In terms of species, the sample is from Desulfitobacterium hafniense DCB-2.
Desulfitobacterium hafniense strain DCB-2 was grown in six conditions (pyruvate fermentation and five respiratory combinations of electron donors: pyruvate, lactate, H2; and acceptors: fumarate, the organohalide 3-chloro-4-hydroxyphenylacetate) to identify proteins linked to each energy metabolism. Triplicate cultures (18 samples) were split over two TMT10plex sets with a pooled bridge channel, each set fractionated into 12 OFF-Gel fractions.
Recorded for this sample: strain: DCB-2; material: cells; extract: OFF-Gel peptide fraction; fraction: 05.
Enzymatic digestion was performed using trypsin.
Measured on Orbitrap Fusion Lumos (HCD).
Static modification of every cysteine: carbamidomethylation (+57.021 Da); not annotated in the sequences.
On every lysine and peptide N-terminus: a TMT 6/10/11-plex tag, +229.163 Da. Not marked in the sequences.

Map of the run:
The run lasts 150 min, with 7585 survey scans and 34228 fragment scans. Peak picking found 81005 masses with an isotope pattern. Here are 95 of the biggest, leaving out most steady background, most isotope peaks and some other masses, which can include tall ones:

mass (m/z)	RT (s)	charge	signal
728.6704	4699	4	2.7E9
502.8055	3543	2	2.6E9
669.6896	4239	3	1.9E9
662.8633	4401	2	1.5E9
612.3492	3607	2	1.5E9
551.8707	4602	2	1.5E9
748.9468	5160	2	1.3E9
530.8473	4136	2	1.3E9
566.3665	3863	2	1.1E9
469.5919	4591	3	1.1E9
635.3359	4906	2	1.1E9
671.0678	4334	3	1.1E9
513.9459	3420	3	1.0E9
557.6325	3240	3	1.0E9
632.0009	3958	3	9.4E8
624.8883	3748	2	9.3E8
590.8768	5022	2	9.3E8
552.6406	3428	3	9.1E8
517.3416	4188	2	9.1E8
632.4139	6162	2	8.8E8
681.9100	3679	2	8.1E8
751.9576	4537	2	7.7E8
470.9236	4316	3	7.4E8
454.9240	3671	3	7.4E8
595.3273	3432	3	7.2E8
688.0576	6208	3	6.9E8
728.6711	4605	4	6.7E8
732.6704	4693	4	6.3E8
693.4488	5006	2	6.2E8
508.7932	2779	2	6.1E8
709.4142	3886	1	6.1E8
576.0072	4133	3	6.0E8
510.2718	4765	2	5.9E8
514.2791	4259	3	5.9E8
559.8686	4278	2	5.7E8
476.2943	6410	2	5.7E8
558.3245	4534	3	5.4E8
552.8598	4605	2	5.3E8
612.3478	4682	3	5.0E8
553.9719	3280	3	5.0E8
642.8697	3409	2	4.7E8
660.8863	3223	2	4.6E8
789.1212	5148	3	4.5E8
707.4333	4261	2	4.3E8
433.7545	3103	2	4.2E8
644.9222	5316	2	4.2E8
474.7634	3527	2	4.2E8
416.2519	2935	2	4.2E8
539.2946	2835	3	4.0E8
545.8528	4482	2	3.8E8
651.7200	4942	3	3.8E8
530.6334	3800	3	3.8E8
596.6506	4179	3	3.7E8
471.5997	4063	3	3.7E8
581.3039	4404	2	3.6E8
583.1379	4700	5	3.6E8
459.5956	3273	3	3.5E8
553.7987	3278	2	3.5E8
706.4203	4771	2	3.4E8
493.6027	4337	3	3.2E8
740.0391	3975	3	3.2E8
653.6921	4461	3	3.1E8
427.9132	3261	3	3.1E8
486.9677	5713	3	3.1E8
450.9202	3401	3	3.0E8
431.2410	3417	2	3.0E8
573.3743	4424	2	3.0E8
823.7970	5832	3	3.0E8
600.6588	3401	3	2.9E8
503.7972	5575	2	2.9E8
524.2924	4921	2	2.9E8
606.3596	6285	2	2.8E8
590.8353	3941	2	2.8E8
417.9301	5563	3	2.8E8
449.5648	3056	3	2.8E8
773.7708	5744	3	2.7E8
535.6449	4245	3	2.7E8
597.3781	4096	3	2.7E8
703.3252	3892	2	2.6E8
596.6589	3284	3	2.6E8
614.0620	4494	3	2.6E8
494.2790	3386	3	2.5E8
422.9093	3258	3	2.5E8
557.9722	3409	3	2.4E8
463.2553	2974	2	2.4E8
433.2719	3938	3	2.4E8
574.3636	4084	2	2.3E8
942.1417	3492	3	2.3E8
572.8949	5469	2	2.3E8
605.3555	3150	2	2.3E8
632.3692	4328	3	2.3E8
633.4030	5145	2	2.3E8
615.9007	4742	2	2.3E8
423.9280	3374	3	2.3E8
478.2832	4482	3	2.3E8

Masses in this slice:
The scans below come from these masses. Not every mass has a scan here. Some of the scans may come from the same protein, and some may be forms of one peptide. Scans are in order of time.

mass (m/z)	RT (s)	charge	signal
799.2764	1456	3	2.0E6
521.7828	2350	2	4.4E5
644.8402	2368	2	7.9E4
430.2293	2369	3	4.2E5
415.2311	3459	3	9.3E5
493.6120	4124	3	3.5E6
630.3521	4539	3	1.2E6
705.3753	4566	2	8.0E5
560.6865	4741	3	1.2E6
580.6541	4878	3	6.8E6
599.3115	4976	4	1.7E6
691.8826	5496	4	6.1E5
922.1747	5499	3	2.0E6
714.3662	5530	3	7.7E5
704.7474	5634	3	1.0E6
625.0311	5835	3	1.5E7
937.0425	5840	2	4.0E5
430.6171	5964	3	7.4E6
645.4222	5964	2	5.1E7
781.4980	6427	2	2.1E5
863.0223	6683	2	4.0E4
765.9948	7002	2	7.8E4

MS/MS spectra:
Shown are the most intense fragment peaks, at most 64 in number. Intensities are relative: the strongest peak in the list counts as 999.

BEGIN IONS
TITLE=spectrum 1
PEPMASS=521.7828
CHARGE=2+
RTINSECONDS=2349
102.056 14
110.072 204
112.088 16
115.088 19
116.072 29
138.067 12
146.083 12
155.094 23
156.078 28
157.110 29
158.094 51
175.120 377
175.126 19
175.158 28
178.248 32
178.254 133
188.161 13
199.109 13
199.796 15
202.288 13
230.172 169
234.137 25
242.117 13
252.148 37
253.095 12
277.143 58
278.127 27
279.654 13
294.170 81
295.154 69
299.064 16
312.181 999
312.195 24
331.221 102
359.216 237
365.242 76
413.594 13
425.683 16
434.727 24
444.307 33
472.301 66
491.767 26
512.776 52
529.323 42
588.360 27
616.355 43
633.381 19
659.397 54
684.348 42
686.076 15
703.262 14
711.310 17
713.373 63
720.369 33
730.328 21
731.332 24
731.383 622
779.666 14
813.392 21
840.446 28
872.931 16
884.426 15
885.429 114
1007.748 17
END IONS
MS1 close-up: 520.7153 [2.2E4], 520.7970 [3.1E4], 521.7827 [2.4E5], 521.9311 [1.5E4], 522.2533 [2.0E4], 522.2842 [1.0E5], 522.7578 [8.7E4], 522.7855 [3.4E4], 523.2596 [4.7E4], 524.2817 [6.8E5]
Putative IDs:
  EIGSDHR 0.99
Protein: Oligopeptide/dipeptide ABC transporter, ATPase subunit (Dhaf_0338, B8G1N2)
Explained peaks:
immonium E	102.056
immonium H	110.072
immonium R-NH3	112.088
y1-H2O	157.110
y1-NH3	158.094
y1	175.120
intact tag	230.172
int. DH	253.095
y2-H2O	294.170
y2-NH3	295.154
y2	312.181
a1	331.221
b1	359.216
b6²⁺	434.727
a2	444.307
b2	472.301
prec-H2O²⁺	512.776
b3	529.323
a4	588.360
b4	616.355
y6	684.348
b5-H2O	713.373
b5	731.383

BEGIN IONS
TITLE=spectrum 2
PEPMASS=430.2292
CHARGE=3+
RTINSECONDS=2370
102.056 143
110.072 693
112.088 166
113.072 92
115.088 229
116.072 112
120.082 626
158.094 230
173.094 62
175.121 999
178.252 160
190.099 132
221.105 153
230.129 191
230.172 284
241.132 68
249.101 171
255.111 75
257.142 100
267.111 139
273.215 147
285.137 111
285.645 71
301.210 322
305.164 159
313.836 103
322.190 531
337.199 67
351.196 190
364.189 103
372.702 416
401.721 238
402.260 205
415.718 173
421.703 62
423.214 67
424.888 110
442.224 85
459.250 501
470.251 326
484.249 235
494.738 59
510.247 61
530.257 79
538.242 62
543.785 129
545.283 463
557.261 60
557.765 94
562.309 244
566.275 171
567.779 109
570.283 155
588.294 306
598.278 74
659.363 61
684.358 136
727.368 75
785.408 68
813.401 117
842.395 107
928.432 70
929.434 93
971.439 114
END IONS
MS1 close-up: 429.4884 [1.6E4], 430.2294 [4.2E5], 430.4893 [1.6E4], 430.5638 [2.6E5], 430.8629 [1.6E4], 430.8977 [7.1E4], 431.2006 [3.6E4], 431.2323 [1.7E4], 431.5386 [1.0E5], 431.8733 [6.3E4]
Putative IDs:
  AEDREHFR 0.99
Protein: Carbamoyl phosphate synthase large chain (carB, B8FT10)
Explained peaks:
immonium E	102.056
immonium H	110.072
immonium R-NH3	112.088
immonium F	120.082
y1-NH3	158.094
y1	175.121
y3²⁺	230.129
intact tag	230.172
int. EH-H2O	249.101
int. HF-CO	257.142
int. EH	267.111
a1	273.215
int. HF	285.137
y4-H2O²⁺	285.645
b1	301.210
y2-NH3	305.164
y2	322.190
b4²⁺	351.196
y5-NH3²⁺	364.189
y5²⁺	372.702
a2	402.260
b5²⁺	415.718
y6-NH3²⁺	421.703
int. REH	423.214
y3-NH3	442.224
y3	459.250
b6²⁺	484.249
y7²⁺	494.738
int. DREH	538.242
b3	545.283
y4-H2O	570.283
y4	588.294
b4-NH3	684.358
y5-NH3	727.368
b5-NH3	813.401
y6-NH3	842.395
y7-NH3	971.439

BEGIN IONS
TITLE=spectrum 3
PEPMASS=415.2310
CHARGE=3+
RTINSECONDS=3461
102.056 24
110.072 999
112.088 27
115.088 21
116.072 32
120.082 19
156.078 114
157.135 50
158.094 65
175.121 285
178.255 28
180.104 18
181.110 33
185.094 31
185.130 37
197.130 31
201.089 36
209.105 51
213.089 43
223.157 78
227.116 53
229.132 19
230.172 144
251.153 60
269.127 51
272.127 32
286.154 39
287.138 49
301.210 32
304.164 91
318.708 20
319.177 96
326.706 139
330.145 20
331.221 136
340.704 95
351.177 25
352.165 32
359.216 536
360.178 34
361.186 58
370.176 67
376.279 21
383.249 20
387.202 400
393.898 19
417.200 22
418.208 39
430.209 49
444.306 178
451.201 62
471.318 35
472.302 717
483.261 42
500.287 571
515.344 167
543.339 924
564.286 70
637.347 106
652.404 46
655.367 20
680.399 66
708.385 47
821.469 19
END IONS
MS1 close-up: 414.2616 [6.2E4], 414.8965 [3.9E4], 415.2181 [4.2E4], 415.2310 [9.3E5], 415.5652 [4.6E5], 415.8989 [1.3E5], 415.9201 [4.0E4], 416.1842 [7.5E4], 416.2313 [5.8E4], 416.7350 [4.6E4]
Putative IDs:
  ELAHLM[Oxidation]ER 0.99
Protein: Stage 0 sporulation protein A homolog (Dhaf_4779, B8FZ22)
Explained peaks:
immonium E	102.056
immonium H	110.072
immonium R-NH3	112.088
int. LA-CO	157.135
y1-NH3	158.094
y1	175.121
int. AH-CO	181.110
int. LA	185.130
int. AH	209.105
int. HL-CO	223.157
intact tag	230.172
int. HL	251.153
y2-H2O	286.154
y2-NH3	287.138
y2	304.164
y5-CH4SO²⁺	319.177
a1	331.221
b4²⁺	340.704
y5²⁺	351.177
b1	359.216
y3-CH4SO	387.202
prec-CH4SO³⁺	393.898
a2	444.306
y3	451.201
b2	472.302
y4-CH4SO	500.287
a3	515.344
b3	543.339
y4	564.286
y5-CH4SO	637.347
a4	652.404
b4	680.399
y6-CH4SO	708.385
y7-CH4SO	821.469

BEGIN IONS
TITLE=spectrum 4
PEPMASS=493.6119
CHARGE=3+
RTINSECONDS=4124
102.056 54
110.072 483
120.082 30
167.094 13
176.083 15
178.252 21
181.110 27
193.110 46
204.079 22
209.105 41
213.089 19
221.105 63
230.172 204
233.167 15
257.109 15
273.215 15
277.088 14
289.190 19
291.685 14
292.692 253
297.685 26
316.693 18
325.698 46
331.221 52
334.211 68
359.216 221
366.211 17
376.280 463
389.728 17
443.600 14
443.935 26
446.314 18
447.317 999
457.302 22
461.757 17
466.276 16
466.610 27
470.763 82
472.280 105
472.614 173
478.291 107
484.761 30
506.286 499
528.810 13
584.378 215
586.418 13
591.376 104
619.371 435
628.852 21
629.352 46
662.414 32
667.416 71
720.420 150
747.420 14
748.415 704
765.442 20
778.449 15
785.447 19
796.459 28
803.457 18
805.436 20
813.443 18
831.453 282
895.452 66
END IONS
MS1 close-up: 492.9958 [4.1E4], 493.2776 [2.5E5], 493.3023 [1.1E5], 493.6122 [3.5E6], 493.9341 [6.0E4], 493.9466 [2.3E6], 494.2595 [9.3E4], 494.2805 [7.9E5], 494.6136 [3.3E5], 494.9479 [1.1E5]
Putative IDs:
  EFLEM[Oxidation]HAK 0.99
Protein: ABC transporter related (Dhaf_4261, B8FUJ6)
Explained peaks:
immonium E	102.056
immonium H	110.072
immonium F	120.082
int. HA-CO	181.110
int. HA	209.105
intact tag	230.172
int. EM[Oxidation]	277.088
y3²⁺	292.692
a1	331.221
y4-CH4SO²⁺	334.211
b1	359.216
y4²⁺	366.211
y1	376.280
y2	447.317
prec-CH4SO³⁺	472.280
prec-CH4SO³⁺ isotope	472.614
a2	478.291
b2	506.286
y3	584.378
a3	591.376
b3	619.371
y4-CH4SO	667.416
a4	720.420
b4	748.415
y5-CH4SO	796.459
b5-CH4SO	831.453
b5	895.452

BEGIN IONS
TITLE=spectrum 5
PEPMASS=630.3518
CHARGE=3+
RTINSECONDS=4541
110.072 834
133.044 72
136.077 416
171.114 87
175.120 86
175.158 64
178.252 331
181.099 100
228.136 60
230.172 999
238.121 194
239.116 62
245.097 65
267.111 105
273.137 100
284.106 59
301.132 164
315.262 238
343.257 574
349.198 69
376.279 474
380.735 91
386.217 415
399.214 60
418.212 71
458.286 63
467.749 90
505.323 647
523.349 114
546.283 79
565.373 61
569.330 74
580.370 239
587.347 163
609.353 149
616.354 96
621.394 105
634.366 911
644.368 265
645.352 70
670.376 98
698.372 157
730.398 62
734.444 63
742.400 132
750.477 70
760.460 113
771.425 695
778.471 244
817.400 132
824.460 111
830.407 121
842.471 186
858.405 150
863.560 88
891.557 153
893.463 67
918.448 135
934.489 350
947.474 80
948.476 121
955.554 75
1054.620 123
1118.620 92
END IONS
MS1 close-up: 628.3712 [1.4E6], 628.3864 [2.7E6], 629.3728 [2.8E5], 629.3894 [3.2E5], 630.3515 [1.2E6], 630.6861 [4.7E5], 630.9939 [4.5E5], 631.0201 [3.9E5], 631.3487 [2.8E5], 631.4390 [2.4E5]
Putative IDs:
  LPM[Oxidation]GPTIYHEEK 0.99
Protein: Oligopeptide/dipeptide ABC transporter, ATPase subunit (Dhaf_0338, B8G1N2)
Explained peaks:
immonium H	110.072
immonium Y	136.077
intact tag	230.172
int. HE-CO	239.116
int. PM[Oxidation]	245.097
int. HE	267.111
int. YH-CO	273.137
int. YH	301.132
a1	315.262
b1	343.257
y1	376.279
y4²⁺	386.217
y5²⁺	467.749
y2	505.323
b3-CH4SO	523.349
b4-CH4SO	580.370
b3	587.347
y3-H2O	616.354
y3	634.366
b4	644.368
y4	771.425
b6-CH4SO	778.471
b6-H2O	824.460
b6	842.471
b7-CH4SO	891.557
y5	934.489
b7	955.554
b8-CH4SO	1054.620
b8	1118.620

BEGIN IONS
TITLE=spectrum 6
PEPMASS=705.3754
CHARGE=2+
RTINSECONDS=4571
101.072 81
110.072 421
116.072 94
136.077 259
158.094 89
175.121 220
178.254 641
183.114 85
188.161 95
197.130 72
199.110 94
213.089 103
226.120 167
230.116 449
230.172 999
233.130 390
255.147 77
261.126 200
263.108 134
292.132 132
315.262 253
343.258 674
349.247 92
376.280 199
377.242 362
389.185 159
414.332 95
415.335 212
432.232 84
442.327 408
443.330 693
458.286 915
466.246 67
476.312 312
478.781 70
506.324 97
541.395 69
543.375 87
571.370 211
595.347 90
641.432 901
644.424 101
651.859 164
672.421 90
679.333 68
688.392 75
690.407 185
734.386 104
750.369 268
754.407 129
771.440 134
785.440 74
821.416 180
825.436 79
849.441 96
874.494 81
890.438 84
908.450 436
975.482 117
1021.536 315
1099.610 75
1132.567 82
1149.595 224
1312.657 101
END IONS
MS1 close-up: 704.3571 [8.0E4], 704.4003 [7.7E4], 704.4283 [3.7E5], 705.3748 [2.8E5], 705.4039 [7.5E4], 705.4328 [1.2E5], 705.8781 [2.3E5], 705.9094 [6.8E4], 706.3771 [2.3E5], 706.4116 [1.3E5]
Putative IDs: no confident match

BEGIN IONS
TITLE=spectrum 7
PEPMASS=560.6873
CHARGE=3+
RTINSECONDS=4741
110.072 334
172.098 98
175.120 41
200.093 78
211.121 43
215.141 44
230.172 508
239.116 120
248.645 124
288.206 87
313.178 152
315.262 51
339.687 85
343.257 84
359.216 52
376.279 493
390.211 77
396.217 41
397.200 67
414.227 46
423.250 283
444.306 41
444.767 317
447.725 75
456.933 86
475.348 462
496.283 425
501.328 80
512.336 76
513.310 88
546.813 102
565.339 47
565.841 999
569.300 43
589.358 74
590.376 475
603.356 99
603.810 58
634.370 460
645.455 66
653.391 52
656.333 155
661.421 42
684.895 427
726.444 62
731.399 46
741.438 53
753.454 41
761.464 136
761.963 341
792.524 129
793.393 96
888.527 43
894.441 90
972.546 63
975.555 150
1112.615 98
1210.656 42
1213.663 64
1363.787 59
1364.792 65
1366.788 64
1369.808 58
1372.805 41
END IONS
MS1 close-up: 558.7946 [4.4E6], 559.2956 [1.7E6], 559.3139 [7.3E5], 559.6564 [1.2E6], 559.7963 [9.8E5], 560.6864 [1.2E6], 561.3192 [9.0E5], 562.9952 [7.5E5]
Putative IDs:
  EKGDFGLVK 0.99
Protein: Superoxide dismutase (Dhaf_1236, B8G178)
Explained peaks:
intact tag	230.172
b1	359.216
y1	376.279
b4²⁺	444.767
y2	475.348
b6²⁺	546.813
b7²⁺	603.356
y4	645.455
y8²⁺	661.421
y5	792.524
b4	888.527

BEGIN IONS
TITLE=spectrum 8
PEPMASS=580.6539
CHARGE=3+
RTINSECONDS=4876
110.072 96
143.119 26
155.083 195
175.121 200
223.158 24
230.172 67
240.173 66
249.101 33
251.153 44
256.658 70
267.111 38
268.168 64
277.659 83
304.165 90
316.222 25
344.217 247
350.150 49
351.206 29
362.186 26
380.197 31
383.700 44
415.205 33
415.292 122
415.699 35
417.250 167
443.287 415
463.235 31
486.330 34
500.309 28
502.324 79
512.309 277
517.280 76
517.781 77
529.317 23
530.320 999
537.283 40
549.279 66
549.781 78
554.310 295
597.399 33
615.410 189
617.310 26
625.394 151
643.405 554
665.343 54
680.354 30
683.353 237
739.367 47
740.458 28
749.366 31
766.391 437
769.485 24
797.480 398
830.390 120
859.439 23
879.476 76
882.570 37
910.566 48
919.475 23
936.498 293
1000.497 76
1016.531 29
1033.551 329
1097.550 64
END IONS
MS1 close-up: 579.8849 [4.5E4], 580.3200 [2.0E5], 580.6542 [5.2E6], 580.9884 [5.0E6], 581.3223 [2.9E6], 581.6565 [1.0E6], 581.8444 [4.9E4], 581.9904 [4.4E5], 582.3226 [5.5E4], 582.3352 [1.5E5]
Putative IDs:
  NVSLPGIM[Oxidation]EHLER 0.99
Protein: Carbamoyl phosphate synthase large chain (carB, B8FT10)
Explained peaks:
immonium H	110.072
int. PG	155.083
y1	175.121
int. HL-CO	223.158
intact tag	230.172
int. EH-H2O	249.101
int. HL	251.153
int. EH	267.111
int. LPG	268.168
y4²⁺	277.659
y2	304.165
a1	316.222
b1	344.217
int. EHL-H2O	362.186
int. EHL	380.197
y6-CH4SO²⁺	383.700
int. PGIM[Oxidation]	415.205
a2	415.292
y6²⁺	415.699
y3	417.250
b2	443.287
y7-H2O²⁺	463.235
a3	502.324
b3-H2O	512.309
y9-CH4SO²⁺	517.280
y9-CH4SO²⁺ isotope	517.781
b3	530.320
y4-NH3	537.283
y9²⁺	549.279
y9²⁺ isotope	549.781
y4	554.310
a4	615.410
b4-H2O	625.394
b4	643.405
y5-H2O	665.343
y5	683.353
b5	740.458
y6-CH4SO	766.391
a6	769.485
b6	797.480
y6	830.390
y7-CH4SO	879.476
a7	882.570
b7	910.566
y8-CH4SO	936.498
y8	1000.497
y9-CH4SO	1033.551
y9	1097.550

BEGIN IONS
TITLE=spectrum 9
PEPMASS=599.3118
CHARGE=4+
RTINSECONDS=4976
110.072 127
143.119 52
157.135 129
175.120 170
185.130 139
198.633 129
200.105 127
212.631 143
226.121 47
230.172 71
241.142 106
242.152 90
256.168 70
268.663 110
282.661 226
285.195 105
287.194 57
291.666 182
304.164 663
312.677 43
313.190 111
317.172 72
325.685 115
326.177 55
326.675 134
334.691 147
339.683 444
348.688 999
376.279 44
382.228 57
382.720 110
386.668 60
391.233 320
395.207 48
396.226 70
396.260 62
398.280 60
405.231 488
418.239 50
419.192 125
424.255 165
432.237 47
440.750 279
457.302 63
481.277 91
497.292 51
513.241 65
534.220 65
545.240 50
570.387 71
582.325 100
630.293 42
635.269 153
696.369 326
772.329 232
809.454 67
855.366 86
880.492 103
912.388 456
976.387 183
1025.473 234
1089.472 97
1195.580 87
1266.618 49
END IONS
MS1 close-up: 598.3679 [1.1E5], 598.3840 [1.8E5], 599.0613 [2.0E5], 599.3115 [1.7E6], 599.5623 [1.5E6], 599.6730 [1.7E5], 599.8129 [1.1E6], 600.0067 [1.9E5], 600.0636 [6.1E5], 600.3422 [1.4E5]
Putative IDs:
  GHGTNLALAAGLLGM[Oxidation]HTDDER 0.99
Protein: L-serine deaminase (Dhaf_3836, B8FS64)
Explained peaks:
immonium H	110.072
int. LA-CO	157.135
y1	175.120
int. LA	185.130
int. AAG	200.105
b2²⁺	212.631
intact tag	230.172
b3²⁺	241.142
int. AGL	242.152
int. ALA	256.168
b4-H2O²⁺	282.661
b1	287.194
b4²⁺	291.666
y2	304.164
int. LAAG	313.190
b5-H2O²⁺	339.683
b5²⁺	348.688
y6²⁺	386.668
b6-H2O²⁺	396.226
a2	396.260
b6²⁺	405.231
y3	419.192
b2	424.255
b7-NH3²⁺	432.237
b7²⁺	440.750
b3	481.277
b8²⁺	497.292
y9-CH4SO²⁺	513.241
y4	534.220
y9²⁺	545.240
b4	582.325
y11²⁺	630.293
y5	635.269
b5	696.369
y6	772.329
b6	809.454
y7-CH4SO	855.366
b7	880.492
y8-CH4SO	912.388
y8	976.387
y9-CH4SO	1025.473
y9	1089.472
y11-CH4SO	1195.580
y12-CH4SO	1266.618

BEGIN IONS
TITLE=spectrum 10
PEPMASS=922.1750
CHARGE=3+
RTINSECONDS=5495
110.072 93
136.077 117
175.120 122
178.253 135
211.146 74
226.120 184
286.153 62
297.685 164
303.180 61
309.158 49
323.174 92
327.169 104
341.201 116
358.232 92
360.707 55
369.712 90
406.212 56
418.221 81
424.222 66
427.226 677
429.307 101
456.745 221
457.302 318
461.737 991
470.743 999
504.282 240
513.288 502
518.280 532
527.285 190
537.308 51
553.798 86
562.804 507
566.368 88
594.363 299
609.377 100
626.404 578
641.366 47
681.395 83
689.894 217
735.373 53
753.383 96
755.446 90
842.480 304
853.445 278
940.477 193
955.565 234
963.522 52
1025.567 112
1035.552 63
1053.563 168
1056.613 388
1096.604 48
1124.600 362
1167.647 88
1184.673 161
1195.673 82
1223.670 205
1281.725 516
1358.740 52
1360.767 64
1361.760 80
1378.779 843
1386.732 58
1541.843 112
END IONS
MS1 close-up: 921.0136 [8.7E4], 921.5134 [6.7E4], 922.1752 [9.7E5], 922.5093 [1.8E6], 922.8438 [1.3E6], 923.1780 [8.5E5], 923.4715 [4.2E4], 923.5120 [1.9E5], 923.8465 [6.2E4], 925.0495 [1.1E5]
Putative IDs:
  AGVHSGDSIAVYPPQTLSEPLIQR 0.99
Protein: Carbamoyl phosphate synthase large chain (carB, B8FT10)
Explained peaks:
immonium H	110.072
immonium Y	136.077
y1	175.120
int. PL	211.146
int. PQ	226.120
y2-NH3	286.153
b4²⁺	297.685
y2	303.180
int. PQT-H2O	309.158
int. PPQ	323.174
int. PQT	327.169
b5²⁺	341.201
b2	358.232
b6-H2O²⁺	360.707
b6²⁺	369.712
b7-H2O²⁺	418.221
int. PPQT	424.222
b7²⁺	427.226
a3	429.307
b3	457.302
b8-H2O²⁺	461.737
b8²⁺	470.743
b9-H2O²⁺	518.280
b9²⁺	527.285
int. PPQTL	537.308
b10-H2O²⁺	553.798
b10²⁺	562.804
a4	566.368
b4	594.363
y5-NH3	609.377
y5	626.404
y11²⁺	641.366
b5	681.395
y12²⁺	689.894
y6	755.446
y7	842.480
b7	853.445
b8	940.477
y8	955.565
a9	1025.567
b9-H2O	1035.552
b9	1053.563
y9	1056.613
a10	1096.604
b10	1124.600
y10-NH3	1167.647
y10	1184.673
a11	1195.673
b11	1223.670
y11	1281.725
a12	1358.740
y12-H2O	1360.767
y12-NH3	1361.760
y12	1378.779
b12	1386.732
y13	1541.843

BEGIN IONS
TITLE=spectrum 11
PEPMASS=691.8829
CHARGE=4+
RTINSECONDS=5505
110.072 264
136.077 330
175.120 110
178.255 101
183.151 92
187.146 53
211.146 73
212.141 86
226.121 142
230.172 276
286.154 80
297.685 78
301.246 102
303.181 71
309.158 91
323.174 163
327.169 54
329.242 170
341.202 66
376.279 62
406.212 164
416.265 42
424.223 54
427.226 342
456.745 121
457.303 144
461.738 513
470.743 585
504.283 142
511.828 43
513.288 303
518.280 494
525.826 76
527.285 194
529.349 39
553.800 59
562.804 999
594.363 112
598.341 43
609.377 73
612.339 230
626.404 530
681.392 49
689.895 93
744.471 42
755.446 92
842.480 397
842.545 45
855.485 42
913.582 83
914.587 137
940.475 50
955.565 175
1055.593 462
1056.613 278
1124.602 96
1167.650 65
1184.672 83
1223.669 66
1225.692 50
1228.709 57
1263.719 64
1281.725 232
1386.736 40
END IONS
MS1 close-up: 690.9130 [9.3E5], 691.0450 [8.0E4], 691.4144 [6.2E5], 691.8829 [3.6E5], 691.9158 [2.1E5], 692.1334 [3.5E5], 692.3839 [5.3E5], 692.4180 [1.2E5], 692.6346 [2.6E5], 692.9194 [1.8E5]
The same neutral mass as scan 10, at another charge and at about the same time. Shared peaks include that scan's y5, y6, y7, y8, y9, y10, y11 and y12²⁺.
Putative IDs:
  AGVHSGDSIAVYPPQTLSEPLIQR 0.99
Protein: Carbamoyl phosphate synthase large chain (carB, B8FT10)
Explained peaks:
immonium H	110.072
immonium Y	136.077
y1	175.120
int. PL-CO	183.151
int. PL	211.146
int. PQ	226.121
intact tag	230.172
y2-NH3	286.154
b4²⁺	297.685
y2	303.181
int. PQT-H2O	309.158
int. PPQ	323.174
int. PQT	327.169
b5²⁺	341.202
y3	416.265
int. PPQT	424.223
b7²⁺	427.226
b3	457.303
b8-H2O²⁺	461.738
b8²⁺	470.743
b9-H2O²⁺	518.280
b9²⁺	527.285
y4	529.349
b10-H2O²⁺	553.800
b10²⁺	562.804
b4	594.363
y5-NH3	609.377
b11²⁺	612.339
y5	626.404
b5	681.392
y12²⁺	689.895
y6	755.446
y7	842.480
b8	940.475
y8	955.565
y9	1056.613
b10	1124.602
y10-NH3	1167.650
y10	1184.672
b11	1223.669
y11-H2O	1263.719
y11	1281.725
b12	1386.736

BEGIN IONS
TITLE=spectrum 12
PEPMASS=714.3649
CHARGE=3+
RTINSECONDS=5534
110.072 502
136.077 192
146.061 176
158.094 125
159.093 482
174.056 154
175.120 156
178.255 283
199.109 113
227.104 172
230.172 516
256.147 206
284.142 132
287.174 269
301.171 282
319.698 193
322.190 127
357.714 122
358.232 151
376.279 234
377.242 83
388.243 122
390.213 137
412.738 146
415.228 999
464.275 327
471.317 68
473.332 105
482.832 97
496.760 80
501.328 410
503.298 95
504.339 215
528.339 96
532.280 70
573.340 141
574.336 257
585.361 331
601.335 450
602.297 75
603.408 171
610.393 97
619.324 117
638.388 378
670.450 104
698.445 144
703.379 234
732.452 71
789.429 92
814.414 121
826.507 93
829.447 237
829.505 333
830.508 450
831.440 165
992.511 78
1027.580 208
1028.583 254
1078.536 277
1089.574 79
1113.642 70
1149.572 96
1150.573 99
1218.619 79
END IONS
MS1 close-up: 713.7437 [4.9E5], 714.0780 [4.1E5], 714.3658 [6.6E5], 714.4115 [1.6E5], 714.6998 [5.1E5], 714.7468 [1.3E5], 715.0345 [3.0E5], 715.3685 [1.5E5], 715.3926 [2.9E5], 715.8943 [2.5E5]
Putative IDs:
  FSHLDYAGW[Trp->Kynurenin]QEALASGR 0.90
Protein: 4-diphosphocytidyl-2-C-methyl-D-erythritol kinase (ispE, B8FY51)
Explained peaks:
immonium H	110.072
immonium Y	136.077
y1-NH3	158.094
immonium W	159.093
y1	175.120
intact tag	230.172
b3²⁺	301.171
b4²⁺	357.714
b1	377.242
y4	390.213
b5²⁺	415.228
b2	464.275
b6²⁺	496.760
y5	503.298
b7²⁺	532.280
a3	573.340
y6	574.336
b3	601.335
y7	703.379
y8-NH3	814.414
b5	829.447
y8	831.440
b6	992.511
y10	1078.536
y11	1149.572
y11 isotope	1150.573

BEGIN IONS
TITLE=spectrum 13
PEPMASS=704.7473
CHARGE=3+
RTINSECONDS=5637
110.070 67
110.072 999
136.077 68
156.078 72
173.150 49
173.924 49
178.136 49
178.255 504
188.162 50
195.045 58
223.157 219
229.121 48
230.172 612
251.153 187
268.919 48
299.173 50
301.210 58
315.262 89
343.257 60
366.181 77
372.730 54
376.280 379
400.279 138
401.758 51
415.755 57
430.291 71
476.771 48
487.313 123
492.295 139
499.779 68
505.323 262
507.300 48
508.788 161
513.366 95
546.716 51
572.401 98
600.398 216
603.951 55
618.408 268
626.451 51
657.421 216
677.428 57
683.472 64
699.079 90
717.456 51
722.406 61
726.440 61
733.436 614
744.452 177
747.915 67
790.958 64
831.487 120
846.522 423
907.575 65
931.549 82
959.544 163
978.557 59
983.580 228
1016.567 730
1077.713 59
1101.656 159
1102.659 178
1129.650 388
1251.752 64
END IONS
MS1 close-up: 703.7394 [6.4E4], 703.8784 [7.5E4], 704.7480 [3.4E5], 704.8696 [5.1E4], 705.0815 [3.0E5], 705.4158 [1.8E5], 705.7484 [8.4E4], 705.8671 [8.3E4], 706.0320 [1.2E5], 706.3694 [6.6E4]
Putative IDs:
  LSGLGSSQGIHIDIEK 0.99
Protein: 4-diphosphocytidyl-2-C-methyl-D-erythritol kinase (ispE, B8FY51)
Explained peaks:
immonium H	110.072
int. IH-CO	223.157
int. ID	229.121
intact tag	230.172
int. IH	251.153
int. QGI	299.173
a1	315.262
b1	343.257
int. HID	366.181
y1	376.280
b2	430.291
b3	487.313
y6²⁺	492.295
y2	505.323
a4	572.401
b4	600.398
y3	618.408
b5	657.421
b6-H2O	726.440
y4	733.436
b6	744.452
b13²⁺	747.915
b7	831.487
y5	846.522
a8	931.549
b8	959.544
y6	983.580
b9	1016.567
a10	1101.656
a10 isotope	1102.659
b10	1129.650

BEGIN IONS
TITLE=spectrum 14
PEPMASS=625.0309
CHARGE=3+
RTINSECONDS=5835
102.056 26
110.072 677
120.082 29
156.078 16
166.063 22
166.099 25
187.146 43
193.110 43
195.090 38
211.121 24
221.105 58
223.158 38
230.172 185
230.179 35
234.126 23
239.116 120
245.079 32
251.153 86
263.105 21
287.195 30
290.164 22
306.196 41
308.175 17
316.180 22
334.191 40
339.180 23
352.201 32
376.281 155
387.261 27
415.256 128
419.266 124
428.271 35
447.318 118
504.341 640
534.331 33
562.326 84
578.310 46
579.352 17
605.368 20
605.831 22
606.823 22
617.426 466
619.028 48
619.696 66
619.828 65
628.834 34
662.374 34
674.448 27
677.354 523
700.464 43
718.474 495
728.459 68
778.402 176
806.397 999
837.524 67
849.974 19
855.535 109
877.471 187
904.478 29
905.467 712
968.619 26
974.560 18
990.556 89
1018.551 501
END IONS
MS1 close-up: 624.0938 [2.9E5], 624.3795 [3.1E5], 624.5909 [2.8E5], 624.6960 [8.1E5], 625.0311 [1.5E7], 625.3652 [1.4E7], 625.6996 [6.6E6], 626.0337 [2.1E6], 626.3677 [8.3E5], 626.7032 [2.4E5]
Putative IDs:
  GQFDEVLHTIGAK 0.99
Protein: Carbamoyl phosphate synthase large chain (carB, B8FT10)
Explained peaks:
immonium E	102.056
immonium H	110.072
immonium F	120.082
int. HT-CO	211.121
int. HT-H2O	221.105
int. LH-CO	223.158
intact tag	230.172
int. HT	239.116
int. DE	245.079
int. LH	251.153
int. FD	263.105
b1	287.195
int. LHT-H2O	334.191
int. LHT	352.201
y1	376.281
a2	387.261
b2	415.256
y6-H2O²⁺	419.266
y6²⁺	428.271
y2	447.318
y3	504.341
a3	534.331
b3	562.326
b8²⁺	578.310
y4	617.426
prec-H2O³⁺	619.028
b9-H2O²⁺	619.828
b9²⁺	628.834
b4	677.354
y5-H2O	700.464
y5	718.474
a5	778.402
b5	806.397
y6-H2O	837.524
y6	855.535
a6	877.471
b6	905.467
y7	968.619
a7	990.556
b7	1018.551

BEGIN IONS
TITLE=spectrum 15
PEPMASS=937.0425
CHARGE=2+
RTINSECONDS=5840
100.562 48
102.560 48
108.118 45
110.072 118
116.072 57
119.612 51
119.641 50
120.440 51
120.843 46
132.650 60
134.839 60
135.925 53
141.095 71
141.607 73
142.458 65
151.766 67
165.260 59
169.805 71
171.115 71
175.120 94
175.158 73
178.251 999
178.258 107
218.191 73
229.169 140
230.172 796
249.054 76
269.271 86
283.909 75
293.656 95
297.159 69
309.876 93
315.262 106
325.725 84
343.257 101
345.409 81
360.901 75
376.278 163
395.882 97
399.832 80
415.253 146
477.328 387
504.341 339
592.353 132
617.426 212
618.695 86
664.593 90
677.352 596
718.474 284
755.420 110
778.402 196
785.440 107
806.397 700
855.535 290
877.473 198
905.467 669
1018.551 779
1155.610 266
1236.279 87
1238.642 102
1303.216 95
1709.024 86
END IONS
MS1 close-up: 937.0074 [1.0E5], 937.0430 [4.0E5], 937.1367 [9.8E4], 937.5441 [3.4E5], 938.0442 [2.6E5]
Same neutral mass as scan 14, in a different charge state and at about the same time. The peaks in common include that scan's b5, b6, b7, y1, y3, y4, y5 and y6.
Putative IDs:
  GQFDEVLHTIGAK 0.99
Protein: Carbamoyl phosphate synthase large chain (carB, B8FT10)
Explained peaks:
immonium H	110.072
int. IG	171.115
intact tag	230.172
y1	376.278
b2	415.253
y3	504.341
y4	617.426
b4	677.352
y5	718.474
a5	778.402
y12-NH3²⁺	785.440
b5	806.397
y6	855.535
a6	877.473
b6	905.467
b7	1018.551
b8	1155.610
b9-H2O	1238.642

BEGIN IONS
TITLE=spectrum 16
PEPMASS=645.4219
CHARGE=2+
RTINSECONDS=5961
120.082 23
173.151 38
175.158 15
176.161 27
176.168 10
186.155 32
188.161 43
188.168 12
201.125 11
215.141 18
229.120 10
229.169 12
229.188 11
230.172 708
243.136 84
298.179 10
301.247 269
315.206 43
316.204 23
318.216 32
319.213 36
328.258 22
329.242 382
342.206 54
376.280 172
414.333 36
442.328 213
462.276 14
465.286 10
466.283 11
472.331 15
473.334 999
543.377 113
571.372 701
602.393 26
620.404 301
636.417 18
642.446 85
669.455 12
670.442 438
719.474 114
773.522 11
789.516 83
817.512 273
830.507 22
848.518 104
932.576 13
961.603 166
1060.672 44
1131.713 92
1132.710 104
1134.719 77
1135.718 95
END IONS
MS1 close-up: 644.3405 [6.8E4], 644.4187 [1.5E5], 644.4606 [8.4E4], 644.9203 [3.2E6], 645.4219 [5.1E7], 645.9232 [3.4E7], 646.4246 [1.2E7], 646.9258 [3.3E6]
Putative IDs:
  VLEVFPK 0.99
Protein: Large ribosomal subunit protein uL24 (rplX, Q250M1)
Explained peaks:
immonium F	120.082
int. EV-CO	201.125
int. LE-CO	215.141
int. EV	229.120
intact tag	230.172
int. LE	243.136
a1	301.247
b1	329.242
int. LEV	342.206
y1	376.280
a2	414.333
b2	442.328
y2	473.334
a3	543.377
b3	571.372
y3-H2O	602.393
y3	620.404
prec-H2O²⁺	636.417
a4	642.446
b4	670.442
y4	719.474
a5	789.516
b5	817.512
y5-H2O	830.507
y5	848.518
y6	961.603

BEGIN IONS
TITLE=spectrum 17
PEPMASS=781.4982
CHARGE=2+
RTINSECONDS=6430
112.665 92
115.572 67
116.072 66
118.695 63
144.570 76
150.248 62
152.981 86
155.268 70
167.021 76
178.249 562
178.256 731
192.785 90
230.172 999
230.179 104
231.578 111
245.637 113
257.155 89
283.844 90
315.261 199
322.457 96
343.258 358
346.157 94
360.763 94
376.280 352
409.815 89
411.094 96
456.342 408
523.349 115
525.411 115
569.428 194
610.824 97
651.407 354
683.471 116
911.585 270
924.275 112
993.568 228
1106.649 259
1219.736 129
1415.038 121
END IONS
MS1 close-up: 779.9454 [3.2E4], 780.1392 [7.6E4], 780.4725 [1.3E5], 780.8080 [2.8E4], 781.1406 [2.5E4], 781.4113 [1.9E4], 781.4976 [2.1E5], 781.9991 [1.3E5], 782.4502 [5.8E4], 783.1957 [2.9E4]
Putative IDs:
  IIIGGIDQFK 0.99
Protein: L-serine deaminase (Dhaf_3836, B8FS64)
Explained peaks:
intact tag	230.172
a1	315.261
b1	343.258
y1	376.280
b2	456.342
y2	523.349
b3	569.428
y3	651.407
b5	683.471
b7	911.585
y7	993.568
y8	1106.649
y9	1219.736

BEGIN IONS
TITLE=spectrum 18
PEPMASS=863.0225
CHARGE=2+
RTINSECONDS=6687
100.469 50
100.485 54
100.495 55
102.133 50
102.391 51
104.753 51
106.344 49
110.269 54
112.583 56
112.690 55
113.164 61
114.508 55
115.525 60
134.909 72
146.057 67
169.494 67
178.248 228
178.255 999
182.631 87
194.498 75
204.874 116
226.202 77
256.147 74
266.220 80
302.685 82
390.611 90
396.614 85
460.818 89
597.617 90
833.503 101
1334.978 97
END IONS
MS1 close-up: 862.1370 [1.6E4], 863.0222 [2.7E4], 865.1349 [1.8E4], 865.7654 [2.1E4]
Putative IDs: unknown

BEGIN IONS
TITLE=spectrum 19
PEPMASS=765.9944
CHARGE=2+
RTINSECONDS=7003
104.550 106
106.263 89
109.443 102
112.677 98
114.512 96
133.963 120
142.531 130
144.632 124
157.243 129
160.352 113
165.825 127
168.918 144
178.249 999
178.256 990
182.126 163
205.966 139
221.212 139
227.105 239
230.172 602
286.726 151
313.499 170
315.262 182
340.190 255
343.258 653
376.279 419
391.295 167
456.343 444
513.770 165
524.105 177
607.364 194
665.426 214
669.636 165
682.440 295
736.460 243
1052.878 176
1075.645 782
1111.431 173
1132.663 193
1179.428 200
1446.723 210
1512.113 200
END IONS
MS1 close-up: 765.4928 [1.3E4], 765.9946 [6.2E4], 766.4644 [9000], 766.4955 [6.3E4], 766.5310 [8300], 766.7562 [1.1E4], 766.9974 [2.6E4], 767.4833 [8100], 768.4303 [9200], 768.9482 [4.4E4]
Putative IDs:
  LLPEIAW[Trp->Kynurenin]VK 0.90
Protein: 4-diphosphocytidyl-2-C-methyl-D-erythritol kinase (ispE, B8FY51)
Explained peaks:
intact tag	230.172
a1	315.262
int. LPE	340.190
b1	343.258
y1	376.279
b2	456.343
y3	665.426
b4	682.440
y4	736.460
y7	1075.645

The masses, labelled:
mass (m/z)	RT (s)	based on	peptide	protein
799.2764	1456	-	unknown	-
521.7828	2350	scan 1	EIGSDHR	Oligopeptide/dipeptide ABC transporter, ATPase subunit (B8G1N2)
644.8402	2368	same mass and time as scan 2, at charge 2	AEDREHFR	carB
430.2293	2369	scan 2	AEDREHFR	carB
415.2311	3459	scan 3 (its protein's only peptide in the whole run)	ELAHLM[Oxidation]ER	Stage 0 sporulation protein A homolog (B8FZ22) (rests on one peptide)
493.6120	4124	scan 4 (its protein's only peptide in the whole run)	EFLEM[Oxidation]HAK	ABC transporter related (B8FUJ6) (rests on one peptide)
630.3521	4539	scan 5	LPM[Oxidation]GPTIYHEEK	Oligopeptide/dipeptide ABC transporter, ATPase subunit (B8G1N2)
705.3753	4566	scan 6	unknown	-
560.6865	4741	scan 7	EKGDFGLVK	Superoxide dismutase (B8G178)
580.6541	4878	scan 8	NVSLPGIM[Oxidation]EHLER	carB
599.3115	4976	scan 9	GHGTNLALAAGLLGM[Oxidation]HTDDER	L-serine deaminase (B8FS64)
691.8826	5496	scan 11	AGVHSGDSIAVYPPQTLSEPLIQR	carB
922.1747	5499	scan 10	AGVHSGDSIAVYPPQTLSEPLIQR	carB
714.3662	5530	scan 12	FSHLDYAGW[Trp->Kynurenin]QEALASGR	ispE
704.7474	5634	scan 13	LSGLGSSQGIHIDIEK	ispE
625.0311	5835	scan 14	GQFDEVLHTIGAK	carB
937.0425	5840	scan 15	GQFDEVLHTIGAK	carB
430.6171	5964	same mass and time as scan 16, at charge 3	VLEVFPK	rplX
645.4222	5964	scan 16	VLEVFPK	rplX
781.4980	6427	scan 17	IIIGGIDQFK	L-serine deaminase (B8FS64)
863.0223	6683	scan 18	unknown	-
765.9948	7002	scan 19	LLPEIAW[Trp->Kynurenin]VK	ispE

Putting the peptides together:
- Scans 1 and 5: 2 peptides of Oligopeptide/dipeptide ABC transporter, ATPase subunit (Dhaf_0338, B8G1N2). These scans cover residues 258-269 and 295-301 of its 313 residues.
- Scans 2, 8, 10, 11, 14 and 15: 4 peptides of Carbamoyl phosphate synthase large chain (carB, B8FT10). These scans cover residues 132-139, 674-686 and 769-805 of its 1065 residues.
- Scans 9 and 17: 2 peptides of L-serine deaminase (Dhaf_3836, B8FS64). These scans cover residues 57-77 and 131-140 of its 223 residues.
- Scans 12, 13 and 19: 3 peptides of 4-diphosphocytidyl-2-C-methyl-D-erythritol kinase (ispE, B8FY51). These scans cover residues 75-90, 189-205 and 224-232 of its 290 residues.